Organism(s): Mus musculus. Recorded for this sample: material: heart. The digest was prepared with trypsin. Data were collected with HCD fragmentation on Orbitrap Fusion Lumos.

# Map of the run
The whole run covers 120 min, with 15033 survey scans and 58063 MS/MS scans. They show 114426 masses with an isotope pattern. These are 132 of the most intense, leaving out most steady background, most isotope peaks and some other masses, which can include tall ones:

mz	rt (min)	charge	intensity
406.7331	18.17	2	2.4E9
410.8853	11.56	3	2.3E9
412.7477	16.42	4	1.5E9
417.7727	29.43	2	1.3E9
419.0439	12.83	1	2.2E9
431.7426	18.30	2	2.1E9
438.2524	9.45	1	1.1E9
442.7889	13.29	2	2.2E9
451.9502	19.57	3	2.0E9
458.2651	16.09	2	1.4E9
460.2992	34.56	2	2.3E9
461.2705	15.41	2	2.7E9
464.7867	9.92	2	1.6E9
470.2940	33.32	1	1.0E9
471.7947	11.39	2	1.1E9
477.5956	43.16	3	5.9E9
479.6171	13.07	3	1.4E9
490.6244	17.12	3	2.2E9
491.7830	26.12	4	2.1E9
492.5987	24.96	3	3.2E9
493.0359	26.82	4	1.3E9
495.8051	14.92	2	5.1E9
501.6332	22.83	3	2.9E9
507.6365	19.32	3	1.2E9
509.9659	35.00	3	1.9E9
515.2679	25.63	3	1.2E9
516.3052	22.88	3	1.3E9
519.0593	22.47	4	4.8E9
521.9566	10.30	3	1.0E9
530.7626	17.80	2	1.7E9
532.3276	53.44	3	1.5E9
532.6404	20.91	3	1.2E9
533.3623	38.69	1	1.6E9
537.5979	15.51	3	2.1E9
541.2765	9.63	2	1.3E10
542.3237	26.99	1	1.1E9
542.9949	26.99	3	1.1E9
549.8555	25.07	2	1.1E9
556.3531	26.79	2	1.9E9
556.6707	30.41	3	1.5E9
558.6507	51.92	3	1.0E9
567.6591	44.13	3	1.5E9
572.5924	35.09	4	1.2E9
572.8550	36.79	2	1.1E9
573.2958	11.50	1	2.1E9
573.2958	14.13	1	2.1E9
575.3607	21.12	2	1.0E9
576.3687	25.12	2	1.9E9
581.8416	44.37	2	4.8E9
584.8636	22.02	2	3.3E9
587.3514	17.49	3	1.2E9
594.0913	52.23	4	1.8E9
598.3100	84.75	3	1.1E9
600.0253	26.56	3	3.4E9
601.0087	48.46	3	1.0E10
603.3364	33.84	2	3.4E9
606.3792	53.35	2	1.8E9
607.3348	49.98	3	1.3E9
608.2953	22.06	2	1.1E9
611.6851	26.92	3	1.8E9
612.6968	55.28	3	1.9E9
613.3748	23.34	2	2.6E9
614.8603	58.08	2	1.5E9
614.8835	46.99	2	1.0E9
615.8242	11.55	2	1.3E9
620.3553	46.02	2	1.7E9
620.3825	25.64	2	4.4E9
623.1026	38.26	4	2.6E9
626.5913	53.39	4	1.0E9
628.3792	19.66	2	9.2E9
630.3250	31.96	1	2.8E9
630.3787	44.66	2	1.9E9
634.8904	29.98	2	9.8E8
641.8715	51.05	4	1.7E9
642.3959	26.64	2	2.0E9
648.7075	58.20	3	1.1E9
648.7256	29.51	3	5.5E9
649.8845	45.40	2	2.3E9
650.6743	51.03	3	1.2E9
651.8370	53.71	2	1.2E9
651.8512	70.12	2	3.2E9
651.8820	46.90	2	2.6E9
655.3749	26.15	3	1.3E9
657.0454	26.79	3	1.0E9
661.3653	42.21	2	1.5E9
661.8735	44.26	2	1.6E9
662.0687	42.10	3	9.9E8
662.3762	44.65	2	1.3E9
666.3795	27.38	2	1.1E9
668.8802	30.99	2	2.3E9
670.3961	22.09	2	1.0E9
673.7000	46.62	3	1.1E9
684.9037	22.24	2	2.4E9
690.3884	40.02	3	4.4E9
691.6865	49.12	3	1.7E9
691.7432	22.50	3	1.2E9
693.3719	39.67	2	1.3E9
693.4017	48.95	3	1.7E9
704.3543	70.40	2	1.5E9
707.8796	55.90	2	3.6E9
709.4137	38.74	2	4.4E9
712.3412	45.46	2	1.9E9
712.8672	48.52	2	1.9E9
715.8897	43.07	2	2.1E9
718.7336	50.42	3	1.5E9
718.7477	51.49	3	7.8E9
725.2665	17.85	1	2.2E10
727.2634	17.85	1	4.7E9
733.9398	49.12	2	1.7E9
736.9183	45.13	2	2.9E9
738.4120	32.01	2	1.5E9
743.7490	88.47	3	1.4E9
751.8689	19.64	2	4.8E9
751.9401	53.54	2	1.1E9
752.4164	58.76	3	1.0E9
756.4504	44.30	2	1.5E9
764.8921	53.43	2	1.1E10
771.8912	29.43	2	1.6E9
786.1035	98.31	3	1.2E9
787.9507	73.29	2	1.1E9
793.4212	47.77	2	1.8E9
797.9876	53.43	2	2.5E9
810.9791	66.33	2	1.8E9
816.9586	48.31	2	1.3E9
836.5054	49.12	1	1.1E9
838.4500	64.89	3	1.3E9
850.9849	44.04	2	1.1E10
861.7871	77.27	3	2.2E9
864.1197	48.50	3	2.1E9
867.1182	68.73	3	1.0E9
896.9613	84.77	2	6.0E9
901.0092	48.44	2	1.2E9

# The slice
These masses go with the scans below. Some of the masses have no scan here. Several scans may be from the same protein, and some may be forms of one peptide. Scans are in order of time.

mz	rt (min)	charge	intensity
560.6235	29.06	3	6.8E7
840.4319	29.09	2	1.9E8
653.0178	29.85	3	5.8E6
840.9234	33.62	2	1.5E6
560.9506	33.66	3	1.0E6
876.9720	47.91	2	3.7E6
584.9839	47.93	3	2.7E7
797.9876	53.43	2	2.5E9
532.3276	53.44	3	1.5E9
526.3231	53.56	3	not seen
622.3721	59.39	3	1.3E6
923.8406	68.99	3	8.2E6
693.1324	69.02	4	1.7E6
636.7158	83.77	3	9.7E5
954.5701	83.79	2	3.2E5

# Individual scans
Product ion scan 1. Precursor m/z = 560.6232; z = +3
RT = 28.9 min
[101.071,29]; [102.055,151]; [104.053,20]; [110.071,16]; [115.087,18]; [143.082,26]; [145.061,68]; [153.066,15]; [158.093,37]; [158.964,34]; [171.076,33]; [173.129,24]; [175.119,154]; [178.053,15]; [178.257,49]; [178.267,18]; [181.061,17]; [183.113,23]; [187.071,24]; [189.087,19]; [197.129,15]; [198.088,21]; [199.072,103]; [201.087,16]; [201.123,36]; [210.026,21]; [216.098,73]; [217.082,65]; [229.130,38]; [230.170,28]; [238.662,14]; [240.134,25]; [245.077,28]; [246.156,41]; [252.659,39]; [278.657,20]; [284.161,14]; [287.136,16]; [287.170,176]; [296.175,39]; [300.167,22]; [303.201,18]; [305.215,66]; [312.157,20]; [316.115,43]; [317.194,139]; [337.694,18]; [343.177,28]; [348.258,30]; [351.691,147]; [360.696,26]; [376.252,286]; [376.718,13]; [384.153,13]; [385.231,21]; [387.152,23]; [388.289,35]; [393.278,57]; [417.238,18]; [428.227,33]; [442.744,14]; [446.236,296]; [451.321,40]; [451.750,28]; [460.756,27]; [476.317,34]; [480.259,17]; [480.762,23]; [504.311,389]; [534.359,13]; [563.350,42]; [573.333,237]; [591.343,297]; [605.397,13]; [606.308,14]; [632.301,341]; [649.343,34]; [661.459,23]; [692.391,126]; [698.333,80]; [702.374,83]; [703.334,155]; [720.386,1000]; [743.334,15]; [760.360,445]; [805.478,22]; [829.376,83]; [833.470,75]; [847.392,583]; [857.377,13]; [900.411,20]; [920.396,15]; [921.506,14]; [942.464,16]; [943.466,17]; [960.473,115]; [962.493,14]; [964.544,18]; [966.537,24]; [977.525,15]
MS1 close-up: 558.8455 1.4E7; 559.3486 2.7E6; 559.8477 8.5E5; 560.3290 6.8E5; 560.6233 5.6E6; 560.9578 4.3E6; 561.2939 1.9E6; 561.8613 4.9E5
Ranked matches:
1) (+304.21)-AQSELSGAADEAAR 0.99
Peak assignments: 175.119: y1 | 246.156: y2 | 317.194: y3 | 446.236: y4 | 632.301: y6 | 703.334: y7 | 760.360: y8 | 847.392: y9 | 960.473: y10 | 376.252: b1 | 504.311: b2 | 591.343: b3 | 720.386: b4 | 833.470: b5 | 977.525: b7 | 158.093: y1-NH3 | 229.130: y2-NH3 | 300.167: y3-NH3 | 428.227: y4-H2O | 743.334: y8-NH3 | 829.376: y9-H2O | 942.464: y10-H2O | 573.333: b3-H2O | 702.374: b4-H2O | 348.258: a1 | 476.317: a2 | 563.350: a3 | 692.391: a4 | 805.478: a5 | 115.087: internal-AA-CO | 143.082: internal-AA | 145.061: internal-SG | 173.129: internal-LS-CO | 183.113: internal-LS-H2O | 187.071: internal-AD | 189.087: internal-SE-CO | 198.088: internal-QS-H2O | 199.072: internal-SE-H2O | 201.087: internal-EA | 201.123: internal-LS | 216.098: internal-QS | 217.082: internal-SE | 245.077: internal-DE | 287.136: internal-SGAA | 316.115: internal-ADE | 387.152: internal-AADE | 101.071: imm(Q) | 102.055: imm(E) | 305.215: whole tag | 943.466: y10-H2O isotope

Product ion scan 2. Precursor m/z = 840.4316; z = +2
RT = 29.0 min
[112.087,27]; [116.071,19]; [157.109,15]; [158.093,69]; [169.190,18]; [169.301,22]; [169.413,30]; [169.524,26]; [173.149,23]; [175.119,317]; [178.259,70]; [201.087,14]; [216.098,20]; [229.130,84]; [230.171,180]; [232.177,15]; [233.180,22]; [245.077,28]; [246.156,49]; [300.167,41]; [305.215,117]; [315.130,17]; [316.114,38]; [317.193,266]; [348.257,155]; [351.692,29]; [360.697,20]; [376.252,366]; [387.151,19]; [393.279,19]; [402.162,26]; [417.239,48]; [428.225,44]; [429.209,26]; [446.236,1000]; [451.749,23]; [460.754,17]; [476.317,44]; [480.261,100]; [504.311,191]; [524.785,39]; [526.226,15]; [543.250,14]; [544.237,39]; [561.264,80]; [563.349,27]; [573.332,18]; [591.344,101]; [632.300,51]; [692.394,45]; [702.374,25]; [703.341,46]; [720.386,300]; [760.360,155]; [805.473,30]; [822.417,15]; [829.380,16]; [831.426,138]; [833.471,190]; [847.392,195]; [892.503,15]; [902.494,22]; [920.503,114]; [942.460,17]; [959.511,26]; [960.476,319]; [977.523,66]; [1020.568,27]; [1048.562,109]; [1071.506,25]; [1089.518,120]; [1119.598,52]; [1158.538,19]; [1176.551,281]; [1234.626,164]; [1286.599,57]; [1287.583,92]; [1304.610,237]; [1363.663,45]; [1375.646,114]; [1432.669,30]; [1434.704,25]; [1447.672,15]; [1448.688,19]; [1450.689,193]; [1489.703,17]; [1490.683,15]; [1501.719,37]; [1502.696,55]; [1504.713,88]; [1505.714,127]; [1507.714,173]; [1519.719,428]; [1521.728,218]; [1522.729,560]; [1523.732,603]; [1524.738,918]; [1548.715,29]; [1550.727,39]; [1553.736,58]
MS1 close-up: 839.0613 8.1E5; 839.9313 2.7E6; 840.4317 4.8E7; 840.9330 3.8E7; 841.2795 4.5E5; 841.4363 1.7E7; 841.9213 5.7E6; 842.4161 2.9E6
The same neutral mass as scan 1, at another charge and at about the same time. The peaks in common include that scan's y2, y3, y4, y6, y7, y8, y9 and y10.
Ranked matches:
1) (+304.21)-AQSELSGAADEAAR 0.99
Peak assignments: 175.119: y1 | 246.156: y2 | 317.193: y3 | 446.236: y4 | 561.264: y5 | 632.300: y6 | 703.341: y7 | 760.360: y8 | 847.392: y9 | 960.476: y10 | 1089.518: y11 | 1176.551: y12 | 1304.610: y13 | 376.252: b1 | 504.311: b2 | 591.344: b3 | 720.386: b4 | 833.471: b5 | 920.503: b6 | 977.523: b7 | 1048.562: b8 | 1119.598: b9 | 1234.626: b10 | 1363.663: b11 | 1434.704: b12 | 157.109: y1-H2O | 158.093: y1-NH3 | 229.130: y2-NH3 | 300.167: y3-NH3 | 428.225: y4-H2O | 429.209: y4-NH3 | 543.250: y5-H2O | 544.237: y5-NH3 | 829.380: y9-H2O | 942.460: y10-H2O | 1071.506: y11-H2O | 1158.538: y12-H2O | 1286.599: y13-H2O | 1287.583: y13-NH3 | 573.332: b3-H2O | 702.374: b4-H2O | 902.494: b6-H2O | 959.511: b7-H2O | 348.257: a1 | 476.317: a2 | 563.349: a3 | 692.394: a4 | 805.473: a5 | 892.503: a6 | 1020.568: a8 | 831.426: prec-H2O^2 | 201.087: internal-EA | 216.098: internal-QS | 245.077: internal-DE | 315.130: internal-GAAD | 316.114: internal-ADE | 387.151: internal-AADE | 112.087: imm(R-NH3) | 305.215: whole tag

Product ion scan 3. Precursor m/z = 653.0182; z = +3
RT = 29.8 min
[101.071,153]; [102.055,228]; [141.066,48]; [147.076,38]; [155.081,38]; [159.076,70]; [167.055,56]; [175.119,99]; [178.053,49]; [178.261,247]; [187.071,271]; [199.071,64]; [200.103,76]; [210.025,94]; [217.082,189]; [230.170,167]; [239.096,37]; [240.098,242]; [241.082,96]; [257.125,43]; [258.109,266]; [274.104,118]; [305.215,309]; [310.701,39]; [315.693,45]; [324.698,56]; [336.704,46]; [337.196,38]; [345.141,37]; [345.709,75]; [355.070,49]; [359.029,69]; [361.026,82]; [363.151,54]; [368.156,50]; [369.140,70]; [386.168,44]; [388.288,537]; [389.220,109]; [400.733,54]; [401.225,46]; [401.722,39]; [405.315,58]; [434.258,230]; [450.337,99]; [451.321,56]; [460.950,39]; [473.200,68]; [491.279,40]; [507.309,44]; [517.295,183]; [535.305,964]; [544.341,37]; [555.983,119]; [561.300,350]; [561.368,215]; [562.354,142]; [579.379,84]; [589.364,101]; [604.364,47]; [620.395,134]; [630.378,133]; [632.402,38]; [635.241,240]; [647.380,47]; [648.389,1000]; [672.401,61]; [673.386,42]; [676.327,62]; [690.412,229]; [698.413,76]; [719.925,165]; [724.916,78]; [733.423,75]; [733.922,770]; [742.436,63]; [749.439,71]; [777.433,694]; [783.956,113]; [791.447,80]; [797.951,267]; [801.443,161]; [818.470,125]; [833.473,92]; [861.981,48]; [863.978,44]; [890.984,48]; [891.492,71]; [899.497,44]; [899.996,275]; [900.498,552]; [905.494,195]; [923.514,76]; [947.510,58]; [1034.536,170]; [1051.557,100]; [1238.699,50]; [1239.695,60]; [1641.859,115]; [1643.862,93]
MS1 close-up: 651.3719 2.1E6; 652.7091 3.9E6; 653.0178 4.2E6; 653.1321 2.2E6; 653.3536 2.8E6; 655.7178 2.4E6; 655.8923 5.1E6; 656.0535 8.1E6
Ranked matches:
1) (+304.21)-ETIEQEK(+304.21)QAGES 0.99
Peak assignments: 363.151: y4 | 923.514: y6 | 434.258: b1 | 535.305: b2 | 648.389: b3 | 777.433: b4 | 905.494: b5 | 1034.536: b6 | 733.922: b7^2 | 797.951: b8^2 | 833.473: b9^2 | 861.981: b10^2 | 217.082: y2-H2O | 274.104: y3-H2O | 345.141: y4-H2O | 473.200: y5-H2O | 517.295: b2-H2O | 630.378: b3-H2O | 724.916: b7-H2O^2 | 507.309: a2 | 620.395: a3 | 749.439: a4 | 240.098: internal-AGE-H2O | 257.125: internal-QAG | 258.109: internal-AGE | 386.168: internal-QAGE | 632.402: internal-K(+304.21)QA | 672.401: internal-QEK(+304.21)-H2O | 690.412: internal-QEK(+304.21) | 818.470: internal-QEK(+304.21)Q | 101.071: imm(Q) | 102.055: imm(E) | 305.215: whole tag

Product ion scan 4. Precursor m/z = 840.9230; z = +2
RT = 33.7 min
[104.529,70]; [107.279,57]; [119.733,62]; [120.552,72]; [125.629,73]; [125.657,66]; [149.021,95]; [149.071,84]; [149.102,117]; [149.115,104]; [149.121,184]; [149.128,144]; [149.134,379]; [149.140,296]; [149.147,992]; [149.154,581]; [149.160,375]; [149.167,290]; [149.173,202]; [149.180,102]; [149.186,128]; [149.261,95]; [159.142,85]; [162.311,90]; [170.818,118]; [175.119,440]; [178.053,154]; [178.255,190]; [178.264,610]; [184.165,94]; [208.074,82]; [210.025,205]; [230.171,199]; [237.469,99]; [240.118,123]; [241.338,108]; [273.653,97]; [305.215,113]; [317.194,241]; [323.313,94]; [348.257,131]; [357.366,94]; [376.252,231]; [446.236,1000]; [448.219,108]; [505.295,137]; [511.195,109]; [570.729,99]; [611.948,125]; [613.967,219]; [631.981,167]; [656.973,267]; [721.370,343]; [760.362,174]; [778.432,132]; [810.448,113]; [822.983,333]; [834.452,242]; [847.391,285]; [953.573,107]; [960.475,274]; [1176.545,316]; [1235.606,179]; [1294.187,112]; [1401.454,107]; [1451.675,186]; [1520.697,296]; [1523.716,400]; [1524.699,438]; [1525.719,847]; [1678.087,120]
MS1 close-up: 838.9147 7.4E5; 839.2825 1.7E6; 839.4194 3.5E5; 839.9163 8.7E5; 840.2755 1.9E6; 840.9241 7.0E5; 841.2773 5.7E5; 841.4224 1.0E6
Against scan 2, this peptide measures about 0.98 Da heavier. The peaks in common include that scan's b1, y1, y3, y4, y8, y9, y10 and y12. Moved by the same mass: that scan's b2 to 505.295, b4 to 721.370, b5 to 834.452, b10 to 1235.606.
Ranked matches:
1) (+304.21)-AQ(+0.98)SELSGAADEAAR 0.99
Peak assignments: 175.119: y1 | 317.194: y3 | 446.236: y4 | 760.362: y8 | 847.391: y9 | 960.475: y10 | 1176.545: y12 | 376.252: b1 | 505.295: b2 | 721.370: b4 | 834.452: b5 | 1235.606: b10 | 348.257: a1 | 305.215: whole tag

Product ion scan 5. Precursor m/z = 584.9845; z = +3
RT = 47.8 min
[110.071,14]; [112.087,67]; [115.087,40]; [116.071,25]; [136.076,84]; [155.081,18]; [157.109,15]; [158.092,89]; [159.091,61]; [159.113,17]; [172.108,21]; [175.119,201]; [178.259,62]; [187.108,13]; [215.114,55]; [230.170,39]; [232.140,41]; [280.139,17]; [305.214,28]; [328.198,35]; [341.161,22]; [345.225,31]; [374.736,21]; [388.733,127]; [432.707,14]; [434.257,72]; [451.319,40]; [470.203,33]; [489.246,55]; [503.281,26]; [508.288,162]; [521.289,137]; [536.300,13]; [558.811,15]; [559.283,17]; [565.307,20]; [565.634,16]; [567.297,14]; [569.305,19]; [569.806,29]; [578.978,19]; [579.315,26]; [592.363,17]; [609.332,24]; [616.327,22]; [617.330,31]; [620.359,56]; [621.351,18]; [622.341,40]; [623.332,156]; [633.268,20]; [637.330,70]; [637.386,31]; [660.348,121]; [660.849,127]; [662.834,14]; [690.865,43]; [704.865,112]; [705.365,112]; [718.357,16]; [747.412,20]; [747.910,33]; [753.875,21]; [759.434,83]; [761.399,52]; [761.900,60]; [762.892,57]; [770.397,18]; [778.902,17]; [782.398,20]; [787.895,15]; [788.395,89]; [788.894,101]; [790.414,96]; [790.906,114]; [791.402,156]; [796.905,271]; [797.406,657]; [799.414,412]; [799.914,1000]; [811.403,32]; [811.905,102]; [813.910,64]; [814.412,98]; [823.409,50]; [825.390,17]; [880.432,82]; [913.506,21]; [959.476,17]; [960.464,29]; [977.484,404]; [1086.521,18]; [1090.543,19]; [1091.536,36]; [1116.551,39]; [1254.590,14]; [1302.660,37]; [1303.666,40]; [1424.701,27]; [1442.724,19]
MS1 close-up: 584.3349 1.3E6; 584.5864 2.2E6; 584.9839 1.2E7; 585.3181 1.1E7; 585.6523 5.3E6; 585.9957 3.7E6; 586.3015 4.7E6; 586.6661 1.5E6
Ranked matches:
1) (+304.21)-ESVRPGWEYLGR 0.99
Peak assignments: 175.119: y1 | 232.140: y2 | 345.225: y3 | 508.288: y4 | 637.330: y5 | 823.409: y6 | 880.432: y7 | 977.484: y8 | 489.246: y8^2 | 567.297: y9^2 | 660.348: y11^2 | 434.257: b1 | 521.289: b2 | 620.359: b3 | 388.733: b4^2 | 558.811: b7^2 | 623.332: b8^2 | 704.865: b9^2 | 761.399: b10^2 | 157.109: y1-H2O | 158.092: y1-NH3 | 215.114: y2-NH3 | 328.198: y3-NH3 | 959.476: y8-H2O | 960.464: y8-NH3 | 1116.551: y9-NH3 | 1302.660: y11-NH3 | 503.281: b2-H2O | 759.434: b4-NH3 | 913.506: b6-NH3 | 592.363: a3 | 578.978: prec-H2O^3 | 341.161: internal-PGW | 470.203: internal-PGWE | 633.268: internal-PGWEY | 112.087: imm(R-NH3) | 136.076: imm(Y) | 159.091: imm(W) | 305.214: whole tag | 579.315: prec-H2O^3 isotope | 660.849: y11^2 isotope | 705.365: b9^2 isotope | 761.900: b10^2 isotope | 1303.666: y11-NH3 isotope

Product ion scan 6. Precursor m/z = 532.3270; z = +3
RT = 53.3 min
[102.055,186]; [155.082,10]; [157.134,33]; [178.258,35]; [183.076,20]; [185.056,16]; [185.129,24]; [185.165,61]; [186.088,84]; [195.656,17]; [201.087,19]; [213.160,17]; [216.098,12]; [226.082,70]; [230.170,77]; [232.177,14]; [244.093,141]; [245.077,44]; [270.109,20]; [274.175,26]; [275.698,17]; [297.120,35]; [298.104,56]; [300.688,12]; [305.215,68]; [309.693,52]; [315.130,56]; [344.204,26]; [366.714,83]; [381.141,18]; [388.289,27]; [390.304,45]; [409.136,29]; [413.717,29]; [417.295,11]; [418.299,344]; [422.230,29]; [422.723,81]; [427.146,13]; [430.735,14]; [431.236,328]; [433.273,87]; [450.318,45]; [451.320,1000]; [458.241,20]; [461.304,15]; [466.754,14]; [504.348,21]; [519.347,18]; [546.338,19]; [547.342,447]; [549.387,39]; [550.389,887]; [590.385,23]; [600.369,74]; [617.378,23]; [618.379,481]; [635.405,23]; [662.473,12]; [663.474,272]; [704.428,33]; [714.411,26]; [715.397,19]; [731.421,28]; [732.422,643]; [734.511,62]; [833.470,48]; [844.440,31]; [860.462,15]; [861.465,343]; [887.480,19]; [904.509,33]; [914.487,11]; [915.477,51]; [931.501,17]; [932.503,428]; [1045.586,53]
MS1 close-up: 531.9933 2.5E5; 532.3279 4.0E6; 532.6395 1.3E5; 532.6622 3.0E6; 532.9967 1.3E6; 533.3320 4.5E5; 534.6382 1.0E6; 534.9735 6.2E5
Ranked matches:
1) (+304.21)-IEANEALVK(+304.21) 0.99
Peak assignments: 451.320: y1 | 550.389: y2 | 275.698: y2^2 | 663.474: y3 | 734.511: y4 | 418.299: b1 | 547.342: b2 | 618.379: b3 | 732.422: b4 | 861.465: b5 | 932.503: b6 | 1045.586: b7 | 600.369: b3-H2O | 714.411: b4-H2O | 715.397: b4-NH3 | 844.440: b5-NH3 | 914.487: b6-H2O | 915.477: b6-NH3 | 390.304: a1 | 519.347: a2 | 590.385: a3 | 704.428: a4 | 833.470: a5 | 904.509: a6 | 157.134: internal-AL-CO | 183.076: internal-EA-H2O | 185.129: internal-AL | 185.165: internal-LV-CO | 186.088: internal-AN | 201.087: internal-EA | 213.160: internal-LV | 216.098: internal-NE-CO | 226.082: internal-NE-H2O | 244.093: internal-NE | 297.120: internal-EAN-H2O | 315.130: internal-EAN | 102.055: imm(E) | 305.215: whole tag

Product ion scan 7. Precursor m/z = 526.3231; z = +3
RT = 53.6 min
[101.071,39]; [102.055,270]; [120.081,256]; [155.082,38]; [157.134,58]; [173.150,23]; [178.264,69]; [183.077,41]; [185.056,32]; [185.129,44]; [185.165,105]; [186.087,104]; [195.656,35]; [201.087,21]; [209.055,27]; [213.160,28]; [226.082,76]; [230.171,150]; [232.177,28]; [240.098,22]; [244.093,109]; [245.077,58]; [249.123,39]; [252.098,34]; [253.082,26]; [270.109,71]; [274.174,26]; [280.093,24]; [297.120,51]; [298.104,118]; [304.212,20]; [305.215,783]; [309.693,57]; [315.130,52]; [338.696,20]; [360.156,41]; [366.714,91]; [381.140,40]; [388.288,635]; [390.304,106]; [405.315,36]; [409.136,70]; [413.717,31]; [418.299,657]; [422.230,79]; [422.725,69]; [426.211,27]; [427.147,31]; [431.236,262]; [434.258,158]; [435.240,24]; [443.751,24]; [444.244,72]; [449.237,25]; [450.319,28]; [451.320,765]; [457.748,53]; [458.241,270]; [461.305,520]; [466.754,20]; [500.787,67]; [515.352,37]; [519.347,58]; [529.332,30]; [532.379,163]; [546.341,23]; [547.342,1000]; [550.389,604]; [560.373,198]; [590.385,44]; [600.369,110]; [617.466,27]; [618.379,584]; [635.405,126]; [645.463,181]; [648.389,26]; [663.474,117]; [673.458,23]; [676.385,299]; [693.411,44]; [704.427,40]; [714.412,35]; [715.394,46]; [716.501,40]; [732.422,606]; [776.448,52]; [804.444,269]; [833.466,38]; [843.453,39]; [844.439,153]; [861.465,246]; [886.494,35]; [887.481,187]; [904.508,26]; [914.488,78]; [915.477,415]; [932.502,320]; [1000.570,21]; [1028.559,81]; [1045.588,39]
Ranked matches: none found

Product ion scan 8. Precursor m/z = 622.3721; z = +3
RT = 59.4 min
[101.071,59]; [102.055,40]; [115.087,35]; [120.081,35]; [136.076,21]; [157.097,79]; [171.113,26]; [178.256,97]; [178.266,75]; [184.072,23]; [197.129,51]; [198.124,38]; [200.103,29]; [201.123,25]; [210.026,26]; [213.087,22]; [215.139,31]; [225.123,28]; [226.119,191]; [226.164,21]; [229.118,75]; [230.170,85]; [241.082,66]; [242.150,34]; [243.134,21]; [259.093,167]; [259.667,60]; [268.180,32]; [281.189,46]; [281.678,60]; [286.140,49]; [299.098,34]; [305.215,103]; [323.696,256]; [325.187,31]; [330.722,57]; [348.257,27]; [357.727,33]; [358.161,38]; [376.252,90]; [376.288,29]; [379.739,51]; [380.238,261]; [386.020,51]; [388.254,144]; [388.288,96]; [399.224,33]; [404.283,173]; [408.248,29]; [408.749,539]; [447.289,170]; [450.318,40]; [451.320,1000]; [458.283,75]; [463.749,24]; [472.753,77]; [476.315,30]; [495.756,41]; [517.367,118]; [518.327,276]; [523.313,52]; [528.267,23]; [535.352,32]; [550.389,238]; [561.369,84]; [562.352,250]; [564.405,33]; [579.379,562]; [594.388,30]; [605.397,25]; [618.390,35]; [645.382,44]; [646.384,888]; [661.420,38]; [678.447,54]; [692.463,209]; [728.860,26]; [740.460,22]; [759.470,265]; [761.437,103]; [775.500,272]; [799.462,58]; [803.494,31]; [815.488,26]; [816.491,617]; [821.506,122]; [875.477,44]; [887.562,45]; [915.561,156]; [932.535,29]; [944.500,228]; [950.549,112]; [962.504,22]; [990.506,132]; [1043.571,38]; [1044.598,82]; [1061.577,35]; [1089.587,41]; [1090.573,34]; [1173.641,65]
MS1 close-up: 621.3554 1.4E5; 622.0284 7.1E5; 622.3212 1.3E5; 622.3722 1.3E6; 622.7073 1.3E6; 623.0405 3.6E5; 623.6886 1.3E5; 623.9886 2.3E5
Ranked matches:
1) (+304.21)-AAAQLGVEELQK(+304.21) 0.99
Peak assignments: 451.320: y1 | 226.164: y1^2 | 579.379: y2 | 692.463: y3 | 821.506: y4 | 950.549: y5 | 376.252: b1 | 447.289: b2 | 518.327: b3 | 646.384: b4 | 759.470: b5 | 816.491: b6 | 915.561: b7 | 1044.598: b8 | 1173.641: b9 | 561.369: y2-H2O | 562.352: y2-NH3 | 281.678: y2-NH3^2 | 803.494: y4-H2O | 932.535: y5-H2O | 799.462: b6-NH3 | 348.257: a1 | 618.390: a4 | 887.562: a7 | 157.097: internal-GV | 171.113: internal-LG | 200.103: internal-AQ | 201.123: internal-VE-CO | 215.139: internal-EL-CO | 225.123: internal-EL-H2O | 229.118: internal-VE | 241.082: internal-EE-H2O | 242.150: internal-QL | 243.134: internal-EL | 259.093: internal-EE | 286.140: internal-GVE | 358.161: internal-VEE | 399.224: internal-LGVE | 101.071: imm(Q) | 102.055: imm(E) | 305.215: whole tag

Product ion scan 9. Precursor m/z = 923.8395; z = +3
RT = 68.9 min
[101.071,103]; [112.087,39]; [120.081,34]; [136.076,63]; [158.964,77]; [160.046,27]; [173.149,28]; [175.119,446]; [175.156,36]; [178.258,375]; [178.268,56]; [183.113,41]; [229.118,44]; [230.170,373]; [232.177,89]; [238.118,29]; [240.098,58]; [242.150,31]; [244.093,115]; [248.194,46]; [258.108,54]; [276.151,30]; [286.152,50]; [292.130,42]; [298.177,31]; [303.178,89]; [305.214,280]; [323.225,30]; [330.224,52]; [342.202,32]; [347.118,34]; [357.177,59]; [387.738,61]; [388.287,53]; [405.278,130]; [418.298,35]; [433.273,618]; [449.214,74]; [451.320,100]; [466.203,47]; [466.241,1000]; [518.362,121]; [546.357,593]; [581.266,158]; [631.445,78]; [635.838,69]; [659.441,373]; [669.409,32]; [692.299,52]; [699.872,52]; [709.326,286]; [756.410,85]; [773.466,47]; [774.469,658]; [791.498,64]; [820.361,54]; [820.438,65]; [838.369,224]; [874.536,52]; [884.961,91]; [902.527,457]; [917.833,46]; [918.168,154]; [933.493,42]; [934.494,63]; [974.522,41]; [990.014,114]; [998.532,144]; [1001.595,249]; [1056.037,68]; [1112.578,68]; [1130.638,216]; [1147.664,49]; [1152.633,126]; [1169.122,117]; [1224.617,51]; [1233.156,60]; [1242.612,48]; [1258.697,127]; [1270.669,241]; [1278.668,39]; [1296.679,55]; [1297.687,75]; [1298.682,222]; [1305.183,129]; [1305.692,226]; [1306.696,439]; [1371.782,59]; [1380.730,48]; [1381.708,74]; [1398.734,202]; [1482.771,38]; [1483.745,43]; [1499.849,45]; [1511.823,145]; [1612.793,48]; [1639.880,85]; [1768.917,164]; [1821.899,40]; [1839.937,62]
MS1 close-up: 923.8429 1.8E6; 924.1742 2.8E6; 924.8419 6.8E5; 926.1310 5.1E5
Ranked matches:
1) (+304.21)-QLLDQVEQIQK(+304.21)EQDYQR 0.99
Peak assignments: 175.119: y1 | 303.178: y2 | 466.241: y3 | 581.266: y4 | 709.326: y5 | 838.369: y6 | 1270.669: y7 | 635.838: y7^2 | 1398.734: y8 | 699.872: y8^2 | 1511.823: y9 | 756.410: y9^2 | 1639.880: y10 | 820.438: y10^2 | 1768.917: y11 | 884.961: y11^2 | 934.494: y12^2 | 998.532: y13^2 | 1056.037: y14^2 | 1112.578: y15^2 | 1169.122: y16^2 | 433.273: b1 | 546.357: b2 | 659.441: b3 | 774.469: b4 | 902.527: b5 | 1001.595: b6 | 1130.638: b7 | 1258.697: b8 | 1371.782: b9 | 1499.849: b10 | 1152.633: b14^2 | 286.152: y2-NH3 | 449.214: y3-NH3 | 692.299: y5-NH3 | 820.361: y6-H2O | 1380.730: y8-H2O | 1381.708: y8-NH3 | 990.014: y13-NH3^2 | 405.278: a1 | 518.362: a2 | 631.445: a3 | 874.536: a5 | 917.833: prec-H2O^3 | 918.168: prec-NH3^3 | 229.118: internal-LD | 240.098: internal-EQ-H2O | 242.150: internal-QI | 244.093: internal-DQ | 258.108: internal-EQ | 292.130: internal-YQ | 342.202: internal-LLD | 357.177: internal-LDQ | 101.071: imm(Q) | 112.087: imm(R-NH3) | 136.076: imm(Y) | 305.214: whole tag

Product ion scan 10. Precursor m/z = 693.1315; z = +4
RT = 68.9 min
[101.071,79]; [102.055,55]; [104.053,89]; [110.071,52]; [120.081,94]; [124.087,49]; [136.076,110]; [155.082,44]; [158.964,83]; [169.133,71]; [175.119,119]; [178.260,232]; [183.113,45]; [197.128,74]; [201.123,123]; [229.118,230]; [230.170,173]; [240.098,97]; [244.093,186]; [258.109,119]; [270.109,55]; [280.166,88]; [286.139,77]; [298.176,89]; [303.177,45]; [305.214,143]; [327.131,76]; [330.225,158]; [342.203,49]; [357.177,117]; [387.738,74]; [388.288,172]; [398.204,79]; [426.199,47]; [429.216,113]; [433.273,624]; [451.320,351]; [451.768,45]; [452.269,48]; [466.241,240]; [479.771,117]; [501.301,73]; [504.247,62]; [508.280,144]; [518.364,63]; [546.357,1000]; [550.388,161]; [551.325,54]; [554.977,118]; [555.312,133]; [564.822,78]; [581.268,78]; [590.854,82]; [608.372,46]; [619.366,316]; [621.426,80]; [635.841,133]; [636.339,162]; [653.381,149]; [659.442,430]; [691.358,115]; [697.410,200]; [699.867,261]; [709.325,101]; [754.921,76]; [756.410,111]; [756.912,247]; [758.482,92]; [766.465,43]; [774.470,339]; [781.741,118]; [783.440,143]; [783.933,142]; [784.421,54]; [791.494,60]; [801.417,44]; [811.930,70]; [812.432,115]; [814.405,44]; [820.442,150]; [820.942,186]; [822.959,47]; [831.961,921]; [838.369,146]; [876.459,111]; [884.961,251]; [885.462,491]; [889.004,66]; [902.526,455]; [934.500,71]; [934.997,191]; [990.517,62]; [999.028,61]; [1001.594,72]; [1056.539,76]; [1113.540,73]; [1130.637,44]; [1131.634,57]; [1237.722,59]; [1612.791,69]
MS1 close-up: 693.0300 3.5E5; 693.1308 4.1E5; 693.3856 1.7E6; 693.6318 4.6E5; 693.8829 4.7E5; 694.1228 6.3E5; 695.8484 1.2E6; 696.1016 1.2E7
The same neutral mass as scan 9, at another charge and at about the same time. Recurring here: that scan's y5, y6, y7^2, y8^2, y9^2, y10^2, y11^2 and y12^2.
Ranked matches:
1) (+304.21)-QLLDQVEQIQK(+304.21)EQDYQR 0.99
Peak assignments: 175.119: y1 | 303.177: y2 | 466.241: y3 | 581.268: y4 | 709.325: y5 | 838.369: y6 | 635.841: y7^2 | 699.867: y8^2 | 756.410: y9^2 | 820.442: y10^2 | 884.961: y11^2 | 934.500: y12^2 | 433.273: b1 | 546.357: b2 | 659.442: b3 | 774.470: b4 | 902.526: b5 | 1001.594: b6 | 1130.637: b7 | 691.358: y8-NH3^2 | 811.930: y10-NH3^2 | 518.364: a2 | 342.203: internal-LLD | 357.177: internal-LDQ | 101.071: imm(Q) | 102.055: imm(E) | 136.076: imm(Y) | 305.214: whole tag | 636.339: y7^2 isotope | 812.432: y10-NH3^2 isotope | 820.942: y10^2 isotope | 885.462: y11^2 isotope | 1131.634: b7 isotope

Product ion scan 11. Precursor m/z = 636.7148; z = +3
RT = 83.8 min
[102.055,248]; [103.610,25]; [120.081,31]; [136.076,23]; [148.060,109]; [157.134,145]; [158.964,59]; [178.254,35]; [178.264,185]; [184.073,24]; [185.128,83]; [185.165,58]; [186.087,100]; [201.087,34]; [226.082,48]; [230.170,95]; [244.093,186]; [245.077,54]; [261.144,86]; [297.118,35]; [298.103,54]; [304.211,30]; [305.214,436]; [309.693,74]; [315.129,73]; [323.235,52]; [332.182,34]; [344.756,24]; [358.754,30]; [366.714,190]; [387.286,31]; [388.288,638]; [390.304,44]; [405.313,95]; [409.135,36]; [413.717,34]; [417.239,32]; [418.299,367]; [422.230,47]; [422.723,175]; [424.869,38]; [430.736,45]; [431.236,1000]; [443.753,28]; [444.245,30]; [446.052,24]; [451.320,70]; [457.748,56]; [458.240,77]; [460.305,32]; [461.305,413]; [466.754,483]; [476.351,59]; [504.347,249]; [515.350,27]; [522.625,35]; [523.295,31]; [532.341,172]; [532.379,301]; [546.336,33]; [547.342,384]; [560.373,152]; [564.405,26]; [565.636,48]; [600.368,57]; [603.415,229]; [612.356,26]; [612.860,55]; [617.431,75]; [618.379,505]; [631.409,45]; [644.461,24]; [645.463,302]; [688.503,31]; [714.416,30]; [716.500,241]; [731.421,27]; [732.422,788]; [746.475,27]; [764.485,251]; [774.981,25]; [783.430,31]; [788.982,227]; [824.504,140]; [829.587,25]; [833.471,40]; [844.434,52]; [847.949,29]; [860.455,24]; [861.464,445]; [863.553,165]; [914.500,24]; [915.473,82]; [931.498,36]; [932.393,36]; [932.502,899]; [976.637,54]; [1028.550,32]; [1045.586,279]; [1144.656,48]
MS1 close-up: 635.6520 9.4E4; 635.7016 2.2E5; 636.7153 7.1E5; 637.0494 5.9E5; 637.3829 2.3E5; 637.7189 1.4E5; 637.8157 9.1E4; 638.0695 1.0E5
Compared with scan 6, the neutral mass is about 313.16 Da heavier. The peaks in common include that scan's b1, b2, b3, b4, b5, b6 and b7. Shifted by that mass: scan 6's y1 to 764.485 (y4 here), y2 to 863.553 (y5 here), y3 to 976.637 (y6 here).
Ranked matches:
1) (+304.21)-IEANEALVK(+304.21)ALE 0.99
Peak assignments: 148.060: y1 | 261.144: y2 | 332.182: y3 | 764.485: y4 | 863.553: y5 | 976.637: y6 | 418.299: b1 | 547.342: b2 | 618.379: b3 | 732.422: b4 | 861.464: b5 | 932.502: b6 | 1045.586: b7 | 1144.656: b8 | 788.982: b9^2 | 824.504: b10^2 | 746.475: y4-H2O | 600.368: b3-H2O | 714.416: b4-H2O | 844.434: b5-NH3 | 915.473: b6-NH3 | 1028.550: b7-NH3 | 390.304: a1 | 833.471: a5 | 297.118: internal-EAN-H2O | 315.129: internal-EAN | 603.415: internal-VK(+304.21)A | 617.431: internal-K(+304.21)AL | 645.463: internal-LVK(+304.21) | 716.500: internal-ALVK(+304.21) | 102.055: imm(E) | 305.214: whole tag

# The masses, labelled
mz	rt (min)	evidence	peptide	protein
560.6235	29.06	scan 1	(+304.21)-AQSELSGAADEAAR	Atp5f1d
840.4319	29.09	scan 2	(+304.21)-AQSELSGAADEAAR	Atp5f1d
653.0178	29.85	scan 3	(+304.21)-ETIEQEK(+304.21)QAGES	Tmsb4x
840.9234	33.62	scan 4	(+304.21)-AQ(+0.98)SELSGAADEAAR	Atp5f1d
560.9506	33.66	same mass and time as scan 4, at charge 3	(+304.21)-AQ(+0.98)SELSGAADEAAR	Atp5f1d
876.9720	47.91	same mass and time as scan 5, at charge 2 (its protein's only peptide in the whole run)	(+304.21)-ESVRPGWEYLGR	Hhatl (rests on one peptide)
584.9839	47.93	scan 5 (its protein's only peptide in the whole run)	(+304.21)-ESVRPGWEYLGR	Hhatl (rests on one peptide)
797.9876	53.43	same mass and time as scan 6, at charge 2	(+304.21)-IEANEALVK(+304.21)	Atp5f1d
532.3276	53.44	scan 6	(+304.21)-IEANEALVK(+304.21)	Atp5f1d
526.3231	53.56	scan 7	no label	-
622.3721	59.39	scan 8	(+304.21)-AAAQLGVEELQK(+304.21)	Golga2
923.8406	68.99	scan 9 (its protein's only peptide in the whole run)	(+304.21)-QLLDQVEQIQK(+304.21)EQDYQR	Tmed4 (rests on one peptide)
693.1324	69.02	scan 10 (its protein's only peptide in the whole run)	(+304.21)-QLLDQVEQIQK(+304.21)EQDYQR	Tmed4 (rests on one peptide)
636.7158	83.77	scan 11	(+304.21)-IEANEALVK(+304.21)ALE	Atp5f1d
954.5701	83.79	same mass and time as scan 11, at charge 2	(+304.21)-IEANEALVK(+304.21)ALE	Atp5f1d

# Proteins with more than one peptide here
- Scans 1, 2, 4, 6 and 11: 3 peptides of ATP synthase F(1) complex subunit delta, mitochondrial (Atp5f1d, Q9D3D9). These scans cover residues 137-150 and 157-168 of its 168 residues.